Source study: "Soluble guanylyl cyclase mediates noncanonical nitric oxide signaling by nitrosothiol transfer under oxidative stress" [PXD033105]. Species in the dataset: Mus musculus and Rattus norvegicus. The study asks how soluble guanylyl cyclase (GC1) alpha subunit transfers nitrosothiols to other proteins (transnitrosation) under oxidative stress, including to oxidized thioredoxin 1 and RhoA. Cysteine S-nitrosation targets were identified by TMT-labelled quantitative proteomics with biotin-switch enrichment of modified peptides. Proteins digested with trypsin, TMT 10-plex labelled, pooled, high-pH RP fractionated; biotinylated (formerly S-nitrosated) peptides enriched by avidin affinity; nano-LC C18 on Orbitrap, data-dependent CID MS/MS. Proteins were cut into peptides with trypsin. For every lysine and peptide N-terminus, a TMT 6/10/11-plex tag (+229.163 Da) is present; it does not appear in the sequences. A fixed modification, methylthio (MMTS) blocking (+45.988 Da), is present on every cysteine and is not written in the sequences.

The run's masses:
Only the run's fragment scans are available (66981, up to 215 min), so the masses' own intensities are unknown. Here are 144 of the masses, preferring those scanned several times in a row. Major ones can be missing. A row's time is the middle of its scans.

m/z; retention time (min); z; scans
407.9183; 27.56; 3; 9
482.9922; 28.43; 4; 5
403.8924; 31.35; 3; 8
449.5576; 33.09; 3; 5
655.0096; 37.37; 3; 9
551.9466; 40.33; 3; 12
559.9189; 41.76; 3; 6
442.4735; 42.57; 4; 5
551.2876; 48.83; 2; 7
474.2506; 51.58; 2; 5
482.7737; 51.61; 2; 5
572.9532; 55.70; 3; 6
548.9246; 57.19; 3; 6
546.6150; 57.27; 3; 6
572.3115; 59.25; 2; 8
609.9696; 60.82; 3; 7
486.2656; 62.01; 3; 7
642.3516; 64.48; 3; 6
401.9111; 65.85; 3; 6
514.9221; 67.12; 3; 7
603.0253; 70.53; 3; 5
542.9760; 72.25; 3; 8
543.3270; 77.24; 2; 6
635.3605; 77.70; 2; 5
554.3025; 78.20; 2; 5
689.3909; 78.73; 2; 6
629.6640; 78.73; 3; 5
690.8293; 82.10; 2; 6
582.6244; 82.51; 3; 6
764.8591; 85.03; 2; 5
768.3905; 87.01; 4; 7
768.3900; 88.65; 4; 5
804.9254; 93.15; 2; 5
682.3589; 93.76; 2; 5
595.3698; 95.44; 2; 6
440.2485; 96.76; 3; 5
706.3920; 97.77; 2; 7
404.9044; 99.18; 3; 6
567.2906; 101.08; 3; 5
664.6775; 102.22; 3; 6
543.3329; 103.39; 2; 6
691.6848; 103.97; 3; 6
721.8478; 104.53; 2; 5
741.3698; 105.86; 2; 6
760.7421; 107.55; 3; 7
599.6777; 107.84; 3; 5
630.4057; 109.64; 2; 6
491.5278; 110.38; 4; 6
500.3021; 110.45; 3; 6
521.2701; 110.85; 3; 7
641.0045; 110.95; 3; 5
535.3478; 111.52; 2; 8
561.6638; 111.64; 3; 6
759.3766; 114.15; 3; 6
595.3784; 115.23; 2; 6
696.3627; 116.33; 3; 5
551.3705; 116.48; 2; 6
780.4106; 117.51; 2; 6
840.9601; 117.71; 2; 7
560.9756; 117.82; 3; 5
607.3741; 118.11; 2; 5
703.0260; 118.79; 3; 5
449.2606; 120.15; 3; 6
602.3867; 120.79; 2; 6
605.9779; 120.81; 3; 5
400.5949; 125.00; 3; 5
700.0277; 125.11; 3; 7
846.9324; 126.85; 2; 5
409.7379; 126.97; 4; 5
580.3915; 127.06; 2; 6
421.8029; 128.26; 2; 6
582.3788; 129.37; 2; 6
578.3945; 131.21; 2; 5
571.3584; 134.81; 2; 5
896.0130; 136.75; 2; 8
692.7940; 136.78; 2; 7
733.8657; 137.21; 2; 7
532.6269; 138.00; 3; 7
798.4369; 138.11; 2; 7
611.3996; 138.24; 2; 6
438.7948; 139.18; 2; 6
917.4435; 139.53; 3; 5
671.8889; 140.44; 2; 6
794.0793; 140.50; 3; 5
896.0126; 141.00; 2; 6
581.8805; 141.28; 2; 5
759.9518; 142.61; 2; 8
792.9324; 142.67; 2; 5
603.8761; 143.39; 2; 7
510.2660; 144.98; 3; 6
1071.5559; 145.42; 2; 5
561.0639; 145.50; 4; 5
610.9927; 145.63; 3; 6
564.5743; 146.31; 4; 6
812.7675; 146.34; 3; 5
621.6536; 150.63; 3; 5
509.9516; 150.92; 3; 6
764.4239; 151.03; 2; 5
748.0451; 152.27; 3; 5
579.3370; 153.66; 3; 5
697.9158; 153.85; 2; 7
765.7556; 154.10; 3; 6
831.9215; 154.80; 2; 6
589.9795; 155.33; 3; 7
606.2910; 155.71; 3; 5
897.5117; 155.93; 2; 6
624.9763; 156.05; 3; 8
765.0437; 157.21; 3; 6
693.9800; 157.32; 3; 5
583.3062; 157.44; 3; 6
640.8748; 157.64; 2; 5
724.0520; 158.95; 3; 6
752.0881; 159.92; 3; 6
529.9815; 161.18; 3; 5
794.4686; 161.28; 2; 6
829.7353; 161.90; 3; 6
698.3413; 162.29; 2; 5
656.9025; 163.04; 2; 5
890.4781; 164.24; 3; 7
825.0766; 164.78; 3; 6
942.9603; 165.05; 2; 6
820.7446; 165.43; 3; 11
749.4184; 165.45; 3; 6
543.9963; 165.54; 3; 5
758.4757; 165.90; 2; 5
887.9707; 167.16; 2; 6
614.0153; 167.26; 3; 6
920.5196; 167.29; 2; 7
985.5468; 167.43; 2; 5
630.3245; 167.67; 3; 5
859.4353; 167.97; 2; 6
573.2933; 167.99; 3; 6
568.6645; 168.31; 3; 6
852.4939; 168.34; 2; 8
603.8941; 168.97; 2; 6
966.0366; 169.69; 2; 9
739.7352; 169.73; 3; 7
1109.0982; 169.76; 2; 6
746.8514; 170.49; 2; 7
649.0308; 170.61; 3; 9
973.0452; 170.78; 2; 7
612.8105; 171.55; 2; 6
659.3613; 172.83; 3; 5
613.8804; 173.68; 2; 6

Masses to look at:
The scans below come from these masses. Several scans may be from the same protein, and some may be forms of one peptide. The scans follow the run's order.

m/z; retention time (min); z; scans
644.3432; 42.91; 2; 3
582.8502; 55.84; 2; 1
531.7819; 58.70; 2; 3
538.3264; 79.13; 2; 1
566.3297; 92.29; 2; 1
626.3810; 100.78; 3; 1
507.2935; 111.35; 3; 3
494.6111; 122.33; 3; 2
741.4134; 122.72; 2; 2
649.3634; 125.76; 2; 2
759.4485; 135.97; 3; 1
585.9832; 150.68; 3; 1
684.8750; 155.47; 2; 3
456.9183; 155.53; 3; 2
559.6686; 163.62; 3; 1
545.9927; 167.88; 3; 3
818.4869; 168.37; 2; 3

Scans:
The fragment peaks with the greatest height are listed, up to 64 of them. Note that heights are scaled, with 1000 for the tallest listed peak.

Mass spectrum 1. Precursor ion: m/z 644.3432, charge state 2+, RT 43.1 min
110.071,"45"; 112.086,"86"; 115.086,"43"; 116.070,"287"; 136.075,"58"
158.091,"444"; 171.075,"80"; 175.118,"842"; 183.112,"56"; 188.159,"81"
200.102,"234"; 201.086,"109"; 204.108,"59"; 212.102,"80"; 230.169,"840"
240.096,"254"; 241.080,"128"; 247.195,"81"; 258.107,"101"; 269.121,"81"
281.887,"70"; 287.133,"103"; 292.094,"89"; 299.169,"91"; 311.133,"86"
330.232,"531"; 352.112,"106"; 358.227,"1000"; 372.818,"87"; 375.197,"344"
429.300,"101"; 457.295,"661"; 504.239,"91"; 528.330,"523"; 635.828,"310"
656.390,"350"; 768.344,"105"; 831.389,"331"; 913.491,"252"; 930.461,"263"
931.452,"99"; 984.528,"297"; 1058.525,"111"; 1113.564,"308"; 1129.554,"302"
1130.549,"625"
Fragment ions: y1 +R (175.118) | y3 +AE (375.197) | y4 +E (504.239) | y7 +AQQ (831.389) | y8 +V (930.461) | b1 +Q (358.227) | b2 +V (457.295) | b3 +A (528.330) | b4 +Q (656.390) | b6 +QE (913.491) | b7 +A (984.528) | b8 +E (1113.564) | y1-NH3 (158.091) | y2-NH3 (287.133) | a1 (330.232) | a2 (429.300) | parent-NH3 2+ (635.828) | internal AQ (200.102) | internal EA (201.086) | internal QE-H2O (240.096) | internal QE (258.107) | internal VAQ (299.169) | imm R-NH3 (112.086) | cleaved tag (230.169)
Match: QVAQQEAER (confident, 99%)
Protein: Prohibitin 1 (Phb1, P67779, Rattus norvegicus)

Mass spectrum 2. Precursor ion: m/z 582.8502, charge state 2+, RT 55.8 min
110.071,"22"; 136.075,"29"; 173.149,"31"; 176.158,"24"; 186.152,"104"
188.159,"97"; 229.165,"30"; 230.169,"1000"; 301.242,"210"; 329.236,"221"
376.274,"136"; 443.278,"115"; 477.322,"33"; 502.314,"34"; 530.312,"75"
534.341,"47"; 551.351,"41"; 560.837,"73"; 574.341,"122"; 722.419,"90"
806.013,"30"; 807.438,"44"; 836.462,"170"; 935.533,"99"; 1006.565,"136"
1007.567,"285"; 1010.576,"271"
Fragment ions: y1 +K (376.274) | y2 +T (477.322) | y3 +G (534.341) | y5 +ST (722.419) | y6 +N (836.462) | b1 +V (329.236) | b2 +N (443.278) | b3 +S (530.312) | a1 (301.242) | a3 (502.314) | parent-NH3 2+ (574.341) | cleaved tag (230.169)
Match: VNSTGTK (confident, 99%)
Protein: Sterol-4-alpha-carboxylate 3-dehydrogenase, decarboxylating (Nsdhl, Q5PPL3, Rattus norvegicus)

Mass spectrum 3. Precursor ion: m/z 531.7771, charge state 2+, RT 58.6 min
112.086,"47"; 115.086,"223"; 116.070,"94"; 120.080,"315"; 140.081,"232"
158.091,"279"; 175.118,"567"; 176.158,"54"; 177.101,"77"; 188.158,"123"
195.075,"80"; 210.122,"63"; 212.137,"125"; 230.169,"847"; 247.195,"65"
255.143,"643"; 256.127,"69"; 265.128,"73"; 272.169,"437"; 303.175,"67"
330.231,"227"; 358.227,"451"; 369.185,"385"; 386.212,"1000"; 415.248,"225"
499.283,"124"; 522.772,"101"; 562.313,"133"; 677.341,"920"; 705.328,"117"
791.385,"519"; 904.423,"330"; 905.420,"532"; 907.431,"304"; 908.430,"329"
Fragment ions: y1 +R (175.118) | y2 +P (272.169) | y3 +N (386.212) | y6 +GFD (705.328) | b1 +Q (358.227) | b2 +G (415.248) | b3 +F (562.313) | b4 +D (677.341) | b5 +N (791.385) | y1-NH3 (158.091) | y2-NH3 (255.143) | y3-NH3 (369.185) | a1 (330.231) | parent-H2O 2+ (522.772) | imm R-NH3 (112.086) | imm F (120.080) | cleaved tag (230.169)
Match: QGFDNPR (confident, 99%)
Protein: Sterol-4-alpha-carboxylate 3-dehydrogenase, decarboxylating (Nsdhl, Q5PPL3, Rattus norvegicus)

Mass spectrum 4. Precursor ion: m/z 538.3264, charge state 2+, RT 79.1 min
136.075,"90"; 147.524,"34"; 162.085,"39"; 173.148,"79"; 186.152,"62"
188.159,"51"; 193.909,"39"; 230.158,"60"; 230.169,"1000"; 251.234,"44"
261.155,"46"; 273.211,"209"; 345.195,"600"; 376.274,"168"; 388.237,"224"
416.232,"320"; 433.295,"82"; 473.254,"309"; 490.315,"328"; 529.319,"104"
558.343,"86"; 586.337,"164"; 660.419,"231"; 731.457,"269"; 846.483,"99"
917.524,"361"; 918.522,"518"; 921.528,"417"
Fragment ions: y1 +K (376.274) | y2 +G (433.295) | y3 +G (490.315) | y5 +GL (660.419) | y6 +A (731.457) | b1 +D (345.195) | b2 +A (416.232) | b3 +G (473.254) | b4 +L (586.337) | a2 (388.237) | a4 (558.343) | parent-H2O 2+ (529.319) | cleaved tag (230.169)
Match: DAGLGGK (confident, 99%)
Protein: Sterol-4-alpha-carboxylate 3-dehydrogenase, decarboxylating (Nsdhl, Q5PPL3, Rattus norvegicus)

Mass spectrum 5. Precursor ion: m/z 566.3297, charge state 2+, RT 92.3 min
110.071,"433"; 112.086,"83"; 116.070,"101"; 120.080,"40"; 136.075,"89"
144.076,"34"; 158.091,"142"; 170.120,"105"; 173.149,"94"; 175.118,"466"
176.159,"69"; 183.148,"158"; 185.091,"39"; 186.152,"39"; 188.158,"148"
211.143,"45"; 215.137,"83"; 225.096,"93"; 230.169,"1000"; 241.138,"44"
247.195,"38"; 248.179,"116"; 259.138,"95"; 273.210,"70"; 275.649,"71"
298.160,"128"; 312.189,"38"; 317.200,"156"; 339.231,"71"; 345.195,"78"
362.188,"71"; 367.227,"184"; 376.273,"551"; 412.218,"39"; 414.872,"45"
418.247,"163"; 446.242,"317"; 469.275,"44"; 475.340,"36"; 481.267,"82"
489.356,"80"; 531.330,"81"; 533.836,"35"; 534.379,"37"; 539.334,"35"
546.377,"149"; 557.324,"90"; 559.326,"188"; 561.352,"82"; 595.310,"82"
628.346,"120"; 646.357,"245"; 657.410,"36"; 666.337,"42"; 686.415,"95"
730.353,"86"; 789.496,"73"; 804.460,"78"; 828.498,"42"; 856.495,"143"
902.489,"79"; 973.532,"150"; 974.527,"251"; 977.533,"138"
Fragment ions: y1 +R (175.118) | y6 (686.415) | b1 +S (317.200) | b2 +E (446.242) | b3 +L (559.326) | b4 +S (646.357) | b6 +PI (856.495) | y1-NH3 (158.091) | y2-NH3 (259.138) | y4-NH3 (469.275) | b4-H2O (628.346) | a2 (418.247) | a3 (531.330) | a6 (828.498) | parent-H2O 2+ (557.324) | internal PIT (312.189) | imm R-NH3 (112.086) | cleaved tag (230.169)
Match: SELSPITR (confident, 99%)
Protein: Adenomatous polyposis coli protein (Apc, P70478, Rattus norvegicus)

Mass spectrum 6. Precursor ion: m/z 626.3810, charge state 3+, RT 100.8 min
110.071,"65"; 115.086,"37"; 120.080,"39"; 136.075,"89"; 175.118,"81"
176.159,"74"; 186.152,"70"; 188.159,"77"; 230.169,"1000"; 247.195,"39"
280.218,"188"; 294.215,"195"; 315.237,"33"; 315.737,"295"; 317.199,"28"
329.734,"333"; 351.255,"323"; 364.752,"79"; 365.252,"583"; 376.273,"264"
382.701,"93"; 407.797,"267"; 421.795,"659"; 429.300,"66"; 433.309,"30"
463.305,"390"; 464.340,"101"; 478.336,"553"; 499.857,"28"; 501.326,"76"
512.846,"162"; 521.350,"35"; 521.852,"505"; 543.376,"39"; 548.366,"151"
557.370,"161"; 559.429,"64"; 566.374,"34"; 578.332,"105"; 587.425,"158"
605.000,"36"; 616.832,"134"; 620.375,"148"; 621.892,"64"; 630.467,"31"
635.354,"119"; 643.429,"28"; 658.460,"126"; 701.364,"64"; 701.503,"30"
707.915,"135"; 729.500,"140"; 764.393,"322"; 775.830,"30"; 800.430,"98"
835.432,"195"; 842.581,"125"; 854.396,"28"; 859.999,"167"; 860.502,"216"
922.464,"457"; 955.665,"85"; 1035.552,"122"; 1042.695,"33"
Fragment ions: y1 +K (376.273) | y2 +S (463.305) | y3 +D (578.332) | y4 +G (635.354) | y5 +E (764.393) | y5 2+ (382.701) | y6 +A (835.432) | y7 +S (922.464) | y8 +I (1035.552) | b1 +K (587.425) | b1 2+ (294.215) | b2 +A (658.460) | b2 2+ (329.734) | b3 +A (729.500) | b3 2+ (365.252) | b4 +I (842.581) | b4 2+ (421.795) | b5 +I (955.665) | b5 2+ (478.336) | b6 +S (1042.695) | b6 2+ (521.852) | b7 2+ +A (557.370) | b8 2+ +E (621.892) | b10 2+ +GD (707.915) | b6-H2O 2+ (512.846) | b7-H2O 2+ (548.366) | a1 (559.429) | a2 (630.467) | a3 (701.503) | parent-H2O 3+ (620.375) | cleaved tag (230.169)
Match: KAAIISAEGDSK (confident, 99%)
Protein: Prohibitin 1 (Phb1, P67779, Rattus norvegicus)

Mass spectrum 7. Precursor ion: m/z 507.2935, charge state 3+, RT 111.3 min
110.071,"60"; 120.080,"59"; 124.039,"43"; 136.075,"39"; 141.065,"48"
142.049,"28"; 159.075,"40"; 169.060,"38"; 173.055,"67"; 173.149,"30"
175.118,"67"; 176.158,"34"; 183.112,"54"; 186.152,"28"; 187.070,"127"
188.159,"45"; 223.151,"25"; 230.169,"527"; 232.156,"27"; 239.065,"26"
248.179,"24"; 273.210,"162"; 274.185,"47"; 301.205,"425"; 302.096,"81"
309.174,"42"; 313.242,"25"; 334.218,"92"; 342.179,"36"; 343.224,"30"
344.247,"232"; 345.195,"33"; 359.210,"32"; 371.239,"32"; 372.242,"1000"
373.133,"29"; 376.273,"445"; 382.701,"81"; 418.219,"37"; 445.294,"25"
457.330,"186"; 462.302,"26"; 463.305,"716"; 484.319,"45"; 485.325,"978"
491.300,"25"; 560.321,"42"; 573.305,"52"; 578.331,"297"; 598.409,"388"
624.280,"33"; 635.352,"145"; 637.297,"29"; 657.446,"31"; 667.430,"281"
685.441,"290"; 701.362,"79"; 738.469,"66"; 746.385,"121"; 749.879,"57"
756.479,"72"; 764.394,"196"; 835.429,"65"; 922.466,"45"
Relative to scan 6, this peptide measures about 357.26 Da lighter. Recurring here: that scan's y1, y2, y3, y4, y5, y5 2+, y6 and y7. Moved by the same mass: that scan's b2 to 301.205 (b1 here), b3 to 372.242 (b2 here), b4 to 485.325 (b3 here), b5 to 598.409 (b4 here), b6 to 685.441 (b5 here).
Fragment ions: y1 +K (376.273) | y2 +S (463.305) | y2 2+ (232.156) | y3 +D (578.331) | y4 +G (635.352) | y5 +E (764.394) | y5 2+ (382.701) | y6 +A (835.429) | y6 2+ (418.219) | y7 +S (922.466) | b1 +A (301.205) | b2 +A (372.242) | b3 +I (485.325) | b4 +I (598.409) | b5 +S (685.441) | b6 +A (756.479) | y2-H2O (445.294) | y2-H2O 2+ (223.151) | y3-H2O (560.321) | y4-H2O 2+ (309.174) | y5-H2O (746.385) | b5-H2O (667.430) | b6-H2O (738.469) | a1 (273.210) | a2 (344.247) | a3 (457.330) | a5 (657.446) | internal SA-H2O (141.065) | internal SA (159.075) | internal EG-H2O (169.060) | internal GD (173.055) | internal EG (187.070) | internal EGD (302.096) | internal AEGD (373.133) | cleaved tag (230.169)
Match: AAIISAEGDSK (confident, 99%)
Protein: Prohibitin 1 (Phb1, P67779, Rattus norvegicus)

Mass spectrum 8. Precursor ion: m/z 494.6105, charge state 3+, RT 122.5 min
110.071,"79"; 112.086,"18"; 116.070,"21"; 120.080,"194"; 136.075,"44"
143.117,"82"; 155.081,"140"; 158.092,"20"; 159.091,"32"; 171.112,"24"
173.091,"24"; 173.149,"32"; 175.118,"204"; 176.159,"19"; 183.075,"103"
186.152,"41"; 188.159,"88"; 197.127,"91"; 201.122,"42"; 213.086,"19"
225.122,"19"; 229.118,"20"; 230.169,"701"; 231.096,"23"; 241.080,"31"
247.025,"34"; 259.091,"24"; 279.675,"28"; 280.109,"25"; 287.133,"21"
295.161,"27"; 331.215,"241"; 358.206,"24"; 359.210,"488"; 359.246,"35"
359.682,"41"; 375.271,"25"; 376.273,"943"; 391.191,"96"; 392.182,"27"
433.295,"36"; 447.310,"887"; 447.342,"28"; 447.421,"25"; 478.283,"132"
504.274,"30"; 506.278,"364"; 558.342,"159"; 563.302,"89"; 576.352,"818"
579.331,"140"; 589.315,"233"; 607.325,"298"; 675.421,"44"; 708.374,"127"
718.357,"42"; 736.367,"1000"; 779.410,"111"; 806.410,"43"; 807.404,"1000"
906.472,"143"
Fragment ions: y1 +K (376.273) | y2 +A (447.310) | y3 +E (576.352) | y4 +V (675.421) | b1 +E (359.210) | b2 +F (506.278) | b3 +T (607.325) | b4 +E (736.367) | b5 +A (807.404) | b6 +V (906.472) | y1-NH3 (359.246) | y3-H2O (558.342) | y3-H2O 2+ (279.675) | b3-H2O (589.315) | b4-H2O (718.357) | a1 (331.215) | a2 (478.283) | a3 (579.331) | a4 (708.374) | a5 (779.410) | internal AV-CO (143.117) | internal AV (171.112) | internal VE-CO (201.122) | internal TE-H2O (213.086) | internal VE (229.118) | internal TE (231.096) | imm F (120.080) | cleaved tag (230.169)
Match: EFTEAVEAK (confident, 99%)
Protein: Prohibitin 1 (Phb1, P67779, Rattus norvegicus)

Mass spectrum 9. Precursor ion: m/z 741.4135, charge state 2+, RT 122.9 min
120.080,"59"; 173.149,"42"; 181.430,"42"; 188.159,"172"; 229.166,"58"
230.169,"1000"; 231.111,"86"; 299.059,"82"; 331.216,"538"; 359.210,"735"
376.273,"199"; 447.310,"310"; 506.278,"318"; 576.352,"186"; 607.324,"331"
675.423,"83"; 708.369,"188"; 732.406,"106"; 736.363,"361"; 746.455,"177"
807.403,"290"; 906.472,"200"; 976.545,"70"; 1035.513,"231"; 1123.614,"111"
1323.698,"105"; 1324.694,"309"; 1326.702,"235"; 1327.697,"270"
The same neutral mass as scan 8, at another charge and at about the same time. The peaks in common include that scan's b3, b4, b5, b6, y1, y2, y3 and y4.
Fragment ions: y1 +K (376.273) | y2 +A (447.310) | y3 +E (576.352) | y4 +V (675.423) | y5 +A (746.455) | y7 +TE (976.545) | y8 +F (1123.614) | b1 +E (359.210) | b2 +F (506.278) | b3 +T (607.324) | b4 +E (736.363) | b5 +A (807.403) | b6 +V (906.472) | b7 +E (1035.513) | a1 (331.216) | a4 (708.369) | parent-H2O 2+ (732.406) | imm F (120.080) | cleaved tag (230.169)
Match: EFTEAVEAK (confident, 99%)
Protein: Prohibitin 1 (Phb1, P67779, Rattus norvegicus)

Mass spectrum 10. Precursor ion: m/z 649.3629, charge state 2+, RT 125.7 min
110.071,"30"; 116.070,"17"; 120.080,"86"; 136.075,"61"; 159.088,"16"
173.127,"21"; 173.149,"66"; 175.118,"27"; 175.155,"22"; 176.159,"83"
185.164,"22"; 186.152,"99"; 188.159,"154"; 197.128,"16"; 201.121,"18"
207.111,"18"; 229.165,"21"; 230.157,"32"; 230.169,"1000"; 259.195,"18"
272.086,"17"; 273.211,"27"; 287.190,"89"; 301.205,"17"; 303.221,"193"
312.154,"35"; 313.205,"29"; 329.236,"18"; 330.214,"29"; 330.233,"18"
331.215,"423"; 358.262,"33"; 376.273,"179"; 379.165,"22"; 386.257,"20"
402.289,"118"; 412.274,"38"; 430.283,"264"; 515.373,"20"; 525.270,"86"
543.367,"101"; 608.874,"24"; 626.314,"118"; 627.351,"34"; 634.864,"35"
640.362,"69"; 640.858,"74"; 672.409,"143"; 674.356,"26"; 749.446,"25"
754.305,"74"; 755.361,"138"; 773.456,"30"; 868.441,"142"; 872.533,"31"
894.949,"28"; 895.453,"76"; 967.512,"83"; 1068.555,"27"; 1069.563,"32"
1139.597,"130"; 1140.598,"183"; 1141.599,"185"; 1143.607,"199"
Fragment ions: y1 +K (376.273) | y2 +C (525.270) | y3 +T (626.314) | y4 +E (755.361) | y5 +I (868.441) | y6 +V (967.512) | b1 +T (331.215) | b2 +V (430.283) | b3 +I (543.367) | b4 +E (672.409) | b5 +T (773.456) | y1-H2O (358.262) | b2-H2O (412.274) | a1 (303.221) | a2 (402.289) | a3 (515.373) | parent-H2O 2+ (640.362) | cleaved tag (230.169) | parent-H2O 2+ iso1 (640.858)
Match: TVIETCK (confident, 99%)
Protein: Sterol-4-alpha-carboxylate 3-dehydrogenase, decarboxylating (Nsdhl, Q5PPL3, Rattus norvegicus)

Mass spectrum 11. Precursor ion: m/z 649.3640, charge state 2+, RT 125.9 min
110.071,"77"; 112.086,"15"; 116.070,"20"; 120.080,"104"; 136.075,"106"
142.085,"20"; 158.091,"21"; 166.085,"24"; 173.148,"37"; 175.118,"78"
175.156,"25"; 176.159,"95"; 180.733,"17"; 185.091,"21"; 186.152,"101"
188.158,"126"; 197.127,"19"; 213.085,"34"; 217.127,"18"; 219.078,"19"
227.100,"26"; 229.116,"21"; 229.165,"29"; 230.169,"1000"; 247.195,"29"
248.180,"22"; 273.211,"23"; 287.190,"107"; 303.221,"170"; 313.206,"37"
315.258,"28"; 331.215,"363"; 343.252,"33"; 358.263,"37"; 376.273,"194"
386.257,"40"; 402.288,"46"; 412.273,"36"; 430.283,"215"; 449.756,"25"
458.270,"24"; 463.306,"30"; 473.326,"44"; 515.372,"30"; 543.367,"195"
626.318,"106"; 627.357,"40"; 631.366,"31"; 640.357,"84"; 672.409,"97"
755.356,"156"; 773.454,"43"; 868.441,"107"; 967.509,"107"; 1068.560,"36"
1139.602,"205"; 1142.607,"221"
Same precursor as scan 10 and at about the same time. The peaks in common include scan 10's b3, b4, b5, y1, y3, y4, y5 and y6.
Fragment ions: y1 +K (376.273) | y3 +TC (626.318) | y4 +E (755.356) | y5 +I (868.441) | y6 +V (967.509) | b1 +T (331.215) | b2 +V (430.283) | b3 +I (543.367) | b4 +E (672.409) | b5 +T (773.454) | y1-H2O (358.263) | b2-H2O (412.273) | a1 (303.221) | a2 (402.288) | a3 (515.372) | parent-H2O 2+ (640.357) | cleaved tag (230.169)
Match: TVIETCK (confident, 99%)
Protein: Sterol-4-alpha-carboxylate 3-dehydrogenase, decarboxylating (Nsdhl, Q5PPL3, Rattus norvegicus)

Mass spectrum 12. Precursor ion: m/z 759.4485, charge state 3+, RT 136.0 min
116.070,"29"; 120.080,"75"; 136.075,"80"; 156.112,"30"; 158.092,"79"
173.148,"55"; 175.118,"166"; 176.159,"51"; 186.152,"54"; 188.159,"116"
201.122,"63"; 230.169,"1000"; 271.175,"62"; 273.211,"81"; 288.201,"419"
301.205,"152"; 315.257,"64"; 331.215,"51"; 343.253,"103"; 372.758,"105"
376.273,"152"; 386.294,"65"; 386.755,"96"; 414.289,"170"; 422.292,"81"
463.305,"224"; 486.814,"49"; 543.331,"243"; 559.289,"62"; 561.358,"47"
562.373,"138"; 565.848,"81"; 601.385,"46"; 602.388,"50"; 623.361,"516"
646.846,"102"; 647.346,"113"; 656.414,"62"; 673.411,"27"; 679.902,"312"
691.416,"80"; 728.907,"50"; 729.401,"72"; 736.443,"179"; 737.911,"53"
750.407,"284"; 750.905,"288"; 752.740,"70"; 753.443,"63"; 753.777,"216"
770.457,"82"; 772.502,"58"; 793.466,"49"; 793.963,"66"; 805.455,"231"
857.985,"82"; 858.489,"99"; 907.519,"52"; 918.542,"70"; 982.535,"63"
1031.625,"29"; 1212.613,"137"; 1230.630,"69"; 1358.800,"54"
Fragment ions: y1 +K (376.273) | y2 +S (463.305) | y3 +V (562.373) | y4 +E (691.416) | y5 +N (805.455) | y6 +I (918.542) | y7 +L (1031.625) | b3 +KGQ (772.502) | b3 2+ (386.755) | b5 2+ +VT (486.814) | b7 2+ +GT (565.848) | b8 2+ +D (623.361) | b9 +L (1358.800) | b9 2+ (679.902) | b10 2+ +I (736.443) | b11 2+ +N (793.466) | b12 2+ +E (857.985) | b13 2+ +V (907.519) | y4-H2O (673.411) | parent-H2O 3+ (753.443) | parent-NH3 3+ (753.777) | cleaved tag (230.169) | b11 2+ iso1 (793.963) | b12 2+ iso1 (858.489)
Match: KGQVTGTDLINEVSK (confident, 99%)
Protein: Sterol-4-alpha-carboxylate 3-dehydrogenase, decarboxylating (Nsdhl, Q5PPL3, Rattus norvegicus)

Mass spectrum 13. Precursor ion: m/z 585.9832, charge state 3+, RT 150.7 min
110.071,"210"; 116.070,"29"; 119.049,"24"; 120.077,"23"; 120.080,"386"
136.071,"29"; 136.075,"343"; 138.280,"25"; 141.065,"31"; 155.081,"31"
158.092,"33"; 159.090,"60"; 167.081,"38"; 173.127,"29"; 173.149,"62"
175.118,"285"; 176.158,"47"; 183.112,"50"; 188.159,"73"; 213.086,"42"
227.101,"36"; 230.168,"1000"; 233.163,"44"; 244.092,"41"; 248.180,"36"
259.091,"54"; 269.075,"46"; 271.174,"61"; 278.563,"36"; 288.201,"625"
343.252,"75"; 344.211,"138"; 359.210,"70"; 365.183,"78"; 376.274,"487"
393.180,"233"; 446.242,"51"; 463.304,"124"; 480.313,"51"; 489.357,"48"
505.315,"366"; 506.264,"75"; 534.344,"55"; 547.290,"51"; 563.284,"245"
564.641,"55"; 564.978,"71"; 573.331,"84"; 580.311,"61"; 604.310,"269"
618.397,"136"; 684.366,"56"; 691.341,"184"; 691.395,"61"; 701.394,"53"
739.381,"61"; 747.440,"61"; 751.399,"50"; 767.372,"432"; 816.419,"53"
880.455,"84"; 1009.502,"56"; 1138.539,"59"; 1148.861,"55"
Fragment ions: y1 +K (376.274) | y2 +E (505.315) | y3 +L (618.397) | y4 +E (747.440) | b1 +E (359.210) | b2 +S (446.242) | b3 +T (547.290) | b4 +G (604.310) | b5 +Y (767.372) | b6 +L (880.455) | b7 +E (1009.502) | b8 +E (1138.539) | a5 (739.381) | parent-NH3 3+ (580.311) | imm Y (136.075) | cleaved tag (230.168)
Match: ESTGYLEELEK (confident, 99%)
Protein: Adenomatous polyposis coli protein (Apc, P70478, Rattus norvegicus)

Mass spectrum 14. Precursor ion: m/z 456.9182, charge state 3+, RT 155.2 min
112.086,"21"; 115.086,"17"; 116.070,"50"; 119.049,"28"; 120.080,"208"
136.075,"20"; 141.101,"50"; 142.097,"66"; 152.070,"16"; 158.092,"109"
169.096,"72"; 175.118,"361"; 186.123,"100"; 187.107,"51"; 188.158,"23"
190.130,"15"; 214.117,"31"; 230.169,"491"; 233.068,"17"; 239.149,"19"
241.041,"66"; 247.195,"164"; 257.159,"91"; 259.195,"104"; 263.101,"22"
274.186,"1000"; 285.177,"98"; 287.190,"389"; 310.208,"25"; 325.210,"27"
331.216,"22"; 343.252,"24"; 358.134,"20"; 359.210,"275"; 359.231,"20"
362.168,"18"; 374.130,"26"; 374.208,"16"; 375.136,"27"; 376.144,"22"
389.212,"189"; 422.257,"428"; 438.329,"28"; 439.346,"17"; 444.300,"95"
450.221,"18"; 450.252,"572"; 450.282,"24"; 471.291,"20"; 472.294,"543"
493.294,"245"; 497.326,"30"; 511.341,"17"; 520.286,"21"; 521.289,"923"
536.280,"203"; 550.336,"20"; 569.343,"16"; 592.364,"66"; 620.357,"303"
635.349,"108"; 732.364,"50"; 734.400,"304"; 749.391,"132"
Fragment ions: y1 +R (175.118) | y2 +V (274.186) | y3 +D (389.212) | y4 +F (536.280) | y5 +V (635.349) | y6 +N (749.391) | b1 +G (287.190) | b2 +Y (450.252) | b3 +A (521.289) | b4 +V (620.357) | b5 +N (734.400) | y1-NH3 (158.092) | y2-NH3 (257.159) | y6-NH3 (732.364) | a1 (259.195) | a2 (422.257) | a3 (493.294) | a4 (592.364) | internal VN-CO (186.123) | internal VN (214.117) | internal FD (263.101) | internal VFD (362.168) | imm R-NH3 (112.086) | imm F (120.080) | imm Y (136.075) | cleaved tag (230.169)
Match: GYAVNVFDVR (confident, 99%)
Protein: Sterol-4-alpha-carboxylate 3-dehydrogenase, decarboxylating (Nsdhl, Q5PPL3, Rattus norvegicus)

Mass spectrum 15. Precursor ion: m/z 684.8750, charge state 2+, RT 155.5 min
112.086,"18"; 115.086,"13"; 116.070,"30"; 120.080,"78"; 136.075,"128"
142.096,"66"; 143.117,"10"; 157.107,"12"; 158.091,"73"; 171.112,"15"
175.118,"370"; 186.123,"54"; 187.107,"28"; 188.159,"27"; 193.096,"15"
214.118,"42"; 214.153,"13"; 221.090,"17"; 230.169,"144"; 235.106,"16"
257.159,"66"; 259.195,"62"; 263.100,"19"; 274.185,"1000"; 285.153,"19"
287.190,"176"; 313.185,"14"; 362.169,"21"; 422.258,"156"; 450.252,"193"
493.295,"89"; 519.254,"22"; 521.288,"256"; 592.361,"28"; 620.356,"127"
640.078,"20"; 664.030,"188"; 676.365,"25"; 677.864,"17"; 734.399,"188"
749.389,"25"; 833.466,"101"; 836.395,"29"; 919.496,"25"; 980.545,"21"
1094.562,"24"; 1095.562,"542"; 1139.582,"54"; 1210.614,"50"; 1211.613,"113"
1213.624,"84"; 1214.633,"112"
Same neutral mass as scan 14, in a different charge state and at about the same time. Recurring here: scan 14's b1, b2, b3, b4, b5, y1, y2 and y6.
Fragment ions: y1 +R (175.118) | y2 +V (274.185) | y6 (749.389) | y8 +AV (919.496) | b1 +G (287.190) | b2 +Y (450.252) | b3 +A (521.288) | b4 +V (620.356) | b5 +N (734.399) | b6 +V (833.466) | b8 +FD (1095.562) | y1-H2O (157.107) | y1-NH3 (158.091) | y2-NH3 (257.159) | y4-NH3 (519.254) | a1 (259.195) | a2 (422.258) | a3 (493.295) | a4 (592.361) | parent-NH3 2+ (676.365) | internal AV-CO (143.117) | internal AV (171.112) | internal VN-CO (186.123) | internal VN (214.118) | internal YA (235.106) | internal FD (263.100) | internal AVN (285.153) | internal VNV (313.185) | internal VFD (362.169) | imm R-NH3 (112.086) | imm F (120.080) | imm Y (136.075) | cleaved tag (230.169)
Match: GYAVNVFDVR (confident, 99%)
Protein: Sterol-4-alpha-carboxylate 3-dehydrogenase, decarboxylating (Nsdhl, Q5PPL3, Rattus norvegicus)

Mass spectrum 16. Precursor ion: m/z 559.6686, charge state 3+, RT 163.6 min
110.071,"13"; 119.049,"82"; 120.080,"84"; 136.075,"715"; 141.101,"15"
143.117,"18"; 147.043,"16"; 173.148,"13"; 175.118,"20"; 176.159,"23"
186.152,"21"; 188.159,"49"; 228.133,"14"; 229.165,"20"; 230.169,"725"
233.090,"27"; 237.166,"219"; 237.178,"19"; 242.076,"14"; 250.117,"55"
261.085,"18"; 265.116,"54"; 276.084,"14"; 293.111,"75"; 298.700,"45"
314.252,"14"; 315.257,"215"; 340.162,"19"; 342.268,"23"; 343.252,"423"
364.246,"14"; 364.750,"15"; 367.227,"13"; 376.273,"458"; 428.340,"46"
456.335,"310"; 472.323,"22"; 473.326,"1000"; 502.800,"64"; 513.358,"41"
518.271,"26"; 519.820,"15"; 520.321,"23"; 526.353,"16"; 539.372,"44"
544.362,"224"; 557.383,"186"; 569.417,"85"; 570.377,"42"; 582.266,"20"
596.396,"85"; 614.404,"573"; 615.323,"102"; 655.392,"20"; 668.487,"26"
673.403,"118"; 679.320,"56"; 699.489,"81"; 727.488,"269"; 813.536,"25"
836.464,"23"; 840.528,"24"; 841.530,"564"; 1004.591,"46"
Fragment ions: y1 +K (376.273) | y2 +P (473.326) | y2 2+ (237.166) | y3 +A (544.362) | y4 +E (673.403) | y5 +Y (836.464) | b1 +I (343.252) | b2 +L (456.335) | b3 +T (557.383) | b4 +G (614.404) | b5 +L (727.488) | b6 +N (841.530) | b7 +Y (1004.591) | y3-H2O (526.353) | y4-H2O (655.392) | b3-H2O (539.372) | b4-H2O (596.396) | a1 (315.257) | a2 (428.340) | a5 (699.489) | a6 (813.536) | internal LN (228.133) | internal YE-CO (265.116) | internal YE (293.111) | imm Y (136.075) | cleaved tag (230.169)
Match: ILTGLNYEAPK (confident, 99%)
Protein: Sterol-4-alpha-carboxylate 3-dehydrogenase, decarboxylating (Nsdhl, Q5PPL3, Rattus norvegicus)

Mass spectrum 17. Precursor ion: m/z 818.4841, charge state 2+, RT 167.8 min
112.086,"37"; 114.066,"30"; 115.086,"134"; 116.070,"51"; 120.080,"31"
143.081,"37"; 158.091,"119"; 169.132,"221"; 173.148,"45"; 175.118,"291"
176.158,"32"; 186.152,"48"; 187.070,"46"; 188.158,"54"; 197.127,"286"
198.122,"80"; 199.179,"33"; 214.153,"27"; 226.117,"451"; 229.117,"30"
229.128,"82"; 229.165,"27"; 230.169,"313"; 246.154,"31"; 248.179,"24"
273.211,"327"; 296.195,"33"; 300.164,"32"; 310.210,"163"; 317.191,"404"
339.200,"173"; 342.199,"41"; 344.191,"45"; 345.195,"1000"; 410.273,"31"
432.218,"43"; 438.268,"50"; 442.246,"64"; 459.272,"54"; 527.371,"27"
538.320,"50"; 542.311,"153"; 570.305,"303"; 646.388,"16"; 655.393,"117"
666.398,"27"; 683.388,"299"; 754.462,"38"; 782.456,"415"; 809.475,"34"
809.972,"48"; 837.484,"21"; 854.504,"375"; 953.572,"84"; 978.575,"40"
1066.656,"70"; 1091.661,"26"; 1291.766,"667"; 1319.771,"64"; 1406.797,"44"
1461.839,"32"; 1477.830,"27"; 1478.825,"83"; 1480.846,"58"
Fragment ions: y1 +R (175.118) | y2 +A (246.154) | y3 +A (317.191) | y4 +D (432.218) | y8 (854.504) | y9 +V (953.572) | y10 +L (1066.656) | y12 +PQ (1291.766) | y12 2+ (646.388) | b1 +D (345.195) | b2 +P (442.246) | b3 +Q (570.305) | b4 +L (683.388) | b5 +V (782.456) | b7 +PV (978.575) | b8 +L (1091.661) | b10 +ID (1319.771) | b12 +AA (1461.839) | y1-NH3 (158.091) | y2-NH3 (229.128) | y3-NH3 (300.164) | y8-NH3 (837.484) | a3 (542.311) | a4 (655.393) | a5 (754.462) | parent-H2O 2+ (809.475) | parent-NH3 2+ (809.972) | internal AA-CO (115.086) | internal AA (143.081) | internal VP-CO (169.132) | internal DA (187.070) | internal VP (197.127) | internal PQ-CO (198.122) | internal PQ (226.117) | internal ID (229.117) | internal VPV (296.195) | internal LVP (310.210) | internal PQL (339.200) | internal LID (342.199) | internal PQLV (438.268) | internal PVLID (538.320) | imm R-NH3 (112.086) | cleaved tag (230.169)
Match: DPQLVPVLIDAAR (confident, 99%)
Protein: Sterol-4-alpha-carboxylate 3-dehydrogenase, decarboxylating (Nsdhl, Q5PPL3, Rattus norvegicus)

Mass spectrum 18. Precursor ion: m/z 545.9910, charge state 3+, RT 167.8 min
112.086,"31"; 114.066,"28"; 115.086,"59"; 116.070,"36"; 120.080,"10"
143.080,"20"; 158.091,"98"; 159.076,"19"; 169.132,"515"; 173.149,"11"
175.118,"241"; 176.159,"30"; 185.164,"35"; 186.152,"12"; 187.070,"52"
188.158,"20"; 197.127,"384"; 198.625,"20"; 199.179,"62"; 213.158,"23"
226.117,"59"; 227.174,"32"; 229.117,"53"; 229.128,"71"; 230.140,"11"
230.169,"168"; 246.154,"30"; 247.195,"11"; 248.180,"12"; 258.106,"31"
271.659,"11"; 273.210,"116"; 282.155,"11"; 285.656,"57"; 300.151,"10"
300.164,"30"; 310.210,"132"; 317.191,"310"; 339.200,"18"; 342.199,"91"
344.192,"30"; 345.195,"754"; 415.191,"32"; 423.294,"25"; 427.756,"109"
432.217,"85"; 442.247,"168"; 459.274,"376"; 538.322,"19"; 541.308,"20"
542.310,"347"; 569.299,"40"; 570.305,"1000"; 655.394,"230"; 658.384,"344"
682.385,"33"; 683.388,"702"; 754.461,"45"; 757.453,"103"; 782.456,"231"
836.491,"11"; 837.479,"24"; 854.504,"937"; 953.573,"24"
The same neutral mass as scan 17, at another charge and at about the same time. The peaks in common include scan 17's b4, b5, y1, y2, y3, y4, y8 and y9.
Fragment ions: y1 +R (175.118) | y2 +A (246.154) | y3 +A (317.191) | y4 +D (432.217) | y6 +LI (658.384) | y7 +V (757.453) | y8 +P (854.504) | y8 2+ (427.756) | y9 +V (953.573) | b1 +D (345.195) | b2 +P (442.247) | b3 +Q (570.305) | b4 +L (683.388) | b5 +V (782.456) | y1-NH3 (158.091) | y2-NH3 (229.128) | y3-NH3 (300.164) | y4-NH3 (415.191) | y8-H2O (836.491) | y8-NH3 (837.479) | a3 (542.310) | a4 (655.394) | a5 (754.461) | internal AA-CO (115.086) | internal AA (143.080) | internal DA-CO (159.076) | internal VP-CO (169.132) | internal LV-CO (185.164) | internal DA (187.070) | internal VP (197.127) | internal LI-CO (199.179) | internal LV (213.158) | internal PQ (226.117) | internal LI (227.174) | internal ID (229.117) | internal DAA (258.106) | internal IDA (300.151) | internal LVP (310.210) | internal PQL (339.200) | internal LID (342.199) | internal PVLI (423.294) | internal PVLID (538.322) | imm R-NH3 (112.086) | cleaved tag (230.169)
Match: DPQLVPVLIDAAR (confident, 99%)
Protein: Sterol-4-alpha-carboxylate 3-dehydrogenase, decarboxylating (Nsdhl, Q5PPL3, Rattus norvegicus)

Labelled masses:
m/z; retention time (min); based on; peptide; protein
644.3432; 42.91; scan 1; QVAQQEAER; Phb1
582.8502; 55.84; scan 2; VNSTGTK; Nsdhl
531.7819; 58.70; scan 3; QGFDNPR; Nsdhl
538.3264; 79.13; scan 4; DAGLGGK; Nsdhl
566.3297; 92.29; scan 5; SELSPITR; Apc
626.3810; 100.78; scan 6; KAAIISAEGDSK; Phb1
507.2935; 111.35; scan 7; AAIISAEGDSK; Phb1
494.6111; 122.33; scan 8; EFTEAVEAK; Phb1
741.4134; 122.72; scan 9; EFTEAVEAK; Phb1
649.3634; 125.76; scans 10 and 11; TVIETCK; Nsdhl
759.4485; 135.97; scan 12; KGQVTGTDLINEVSK; Nsdhl
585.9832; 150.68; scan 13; ESTGYLEELEK; Apc
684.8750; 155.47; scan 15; GYAVNVFDVR; Nsdhl
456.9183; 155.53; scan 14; GYAVNVFDVR; Nsdhl
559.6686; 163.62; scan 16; ILTGLNYEAPK; Nsdhl
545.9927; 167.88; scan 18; DPQLVPVLIDAAR; Nsdhl
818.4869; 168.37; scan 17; DPQLVPVLIDAAR; Nsdhl

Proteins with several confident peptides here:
- Scans 1, 6, 7, 8 and 9: 4 peptides of Prohibitin 1 (Phb1, P67779, Rattus norvegicus). These scans cover residues 178-195 and 208-219 of its 272 residues.
- Scans 2, 3, 4, 10, 11, 12, 14, 15, 16, 17 and 18: 8 peptides of Sterol-4-alpha-carboxylate 3-dehydrogenase, decarboxylating (Nsdhl, Q5PPL3, Rattus norvegicus). These scans cover residues 11-25, 50-66, 109-122, 197-209, 246-252 and 271-281 of its 362 residues.
- Scans 5 and 13: 2 peptides of Adenomatous polyposis coli protein (Apc, P70478, Rattus norvegicus). These scans cover residues 127-137 and 2280-2287 of its 2842 residues.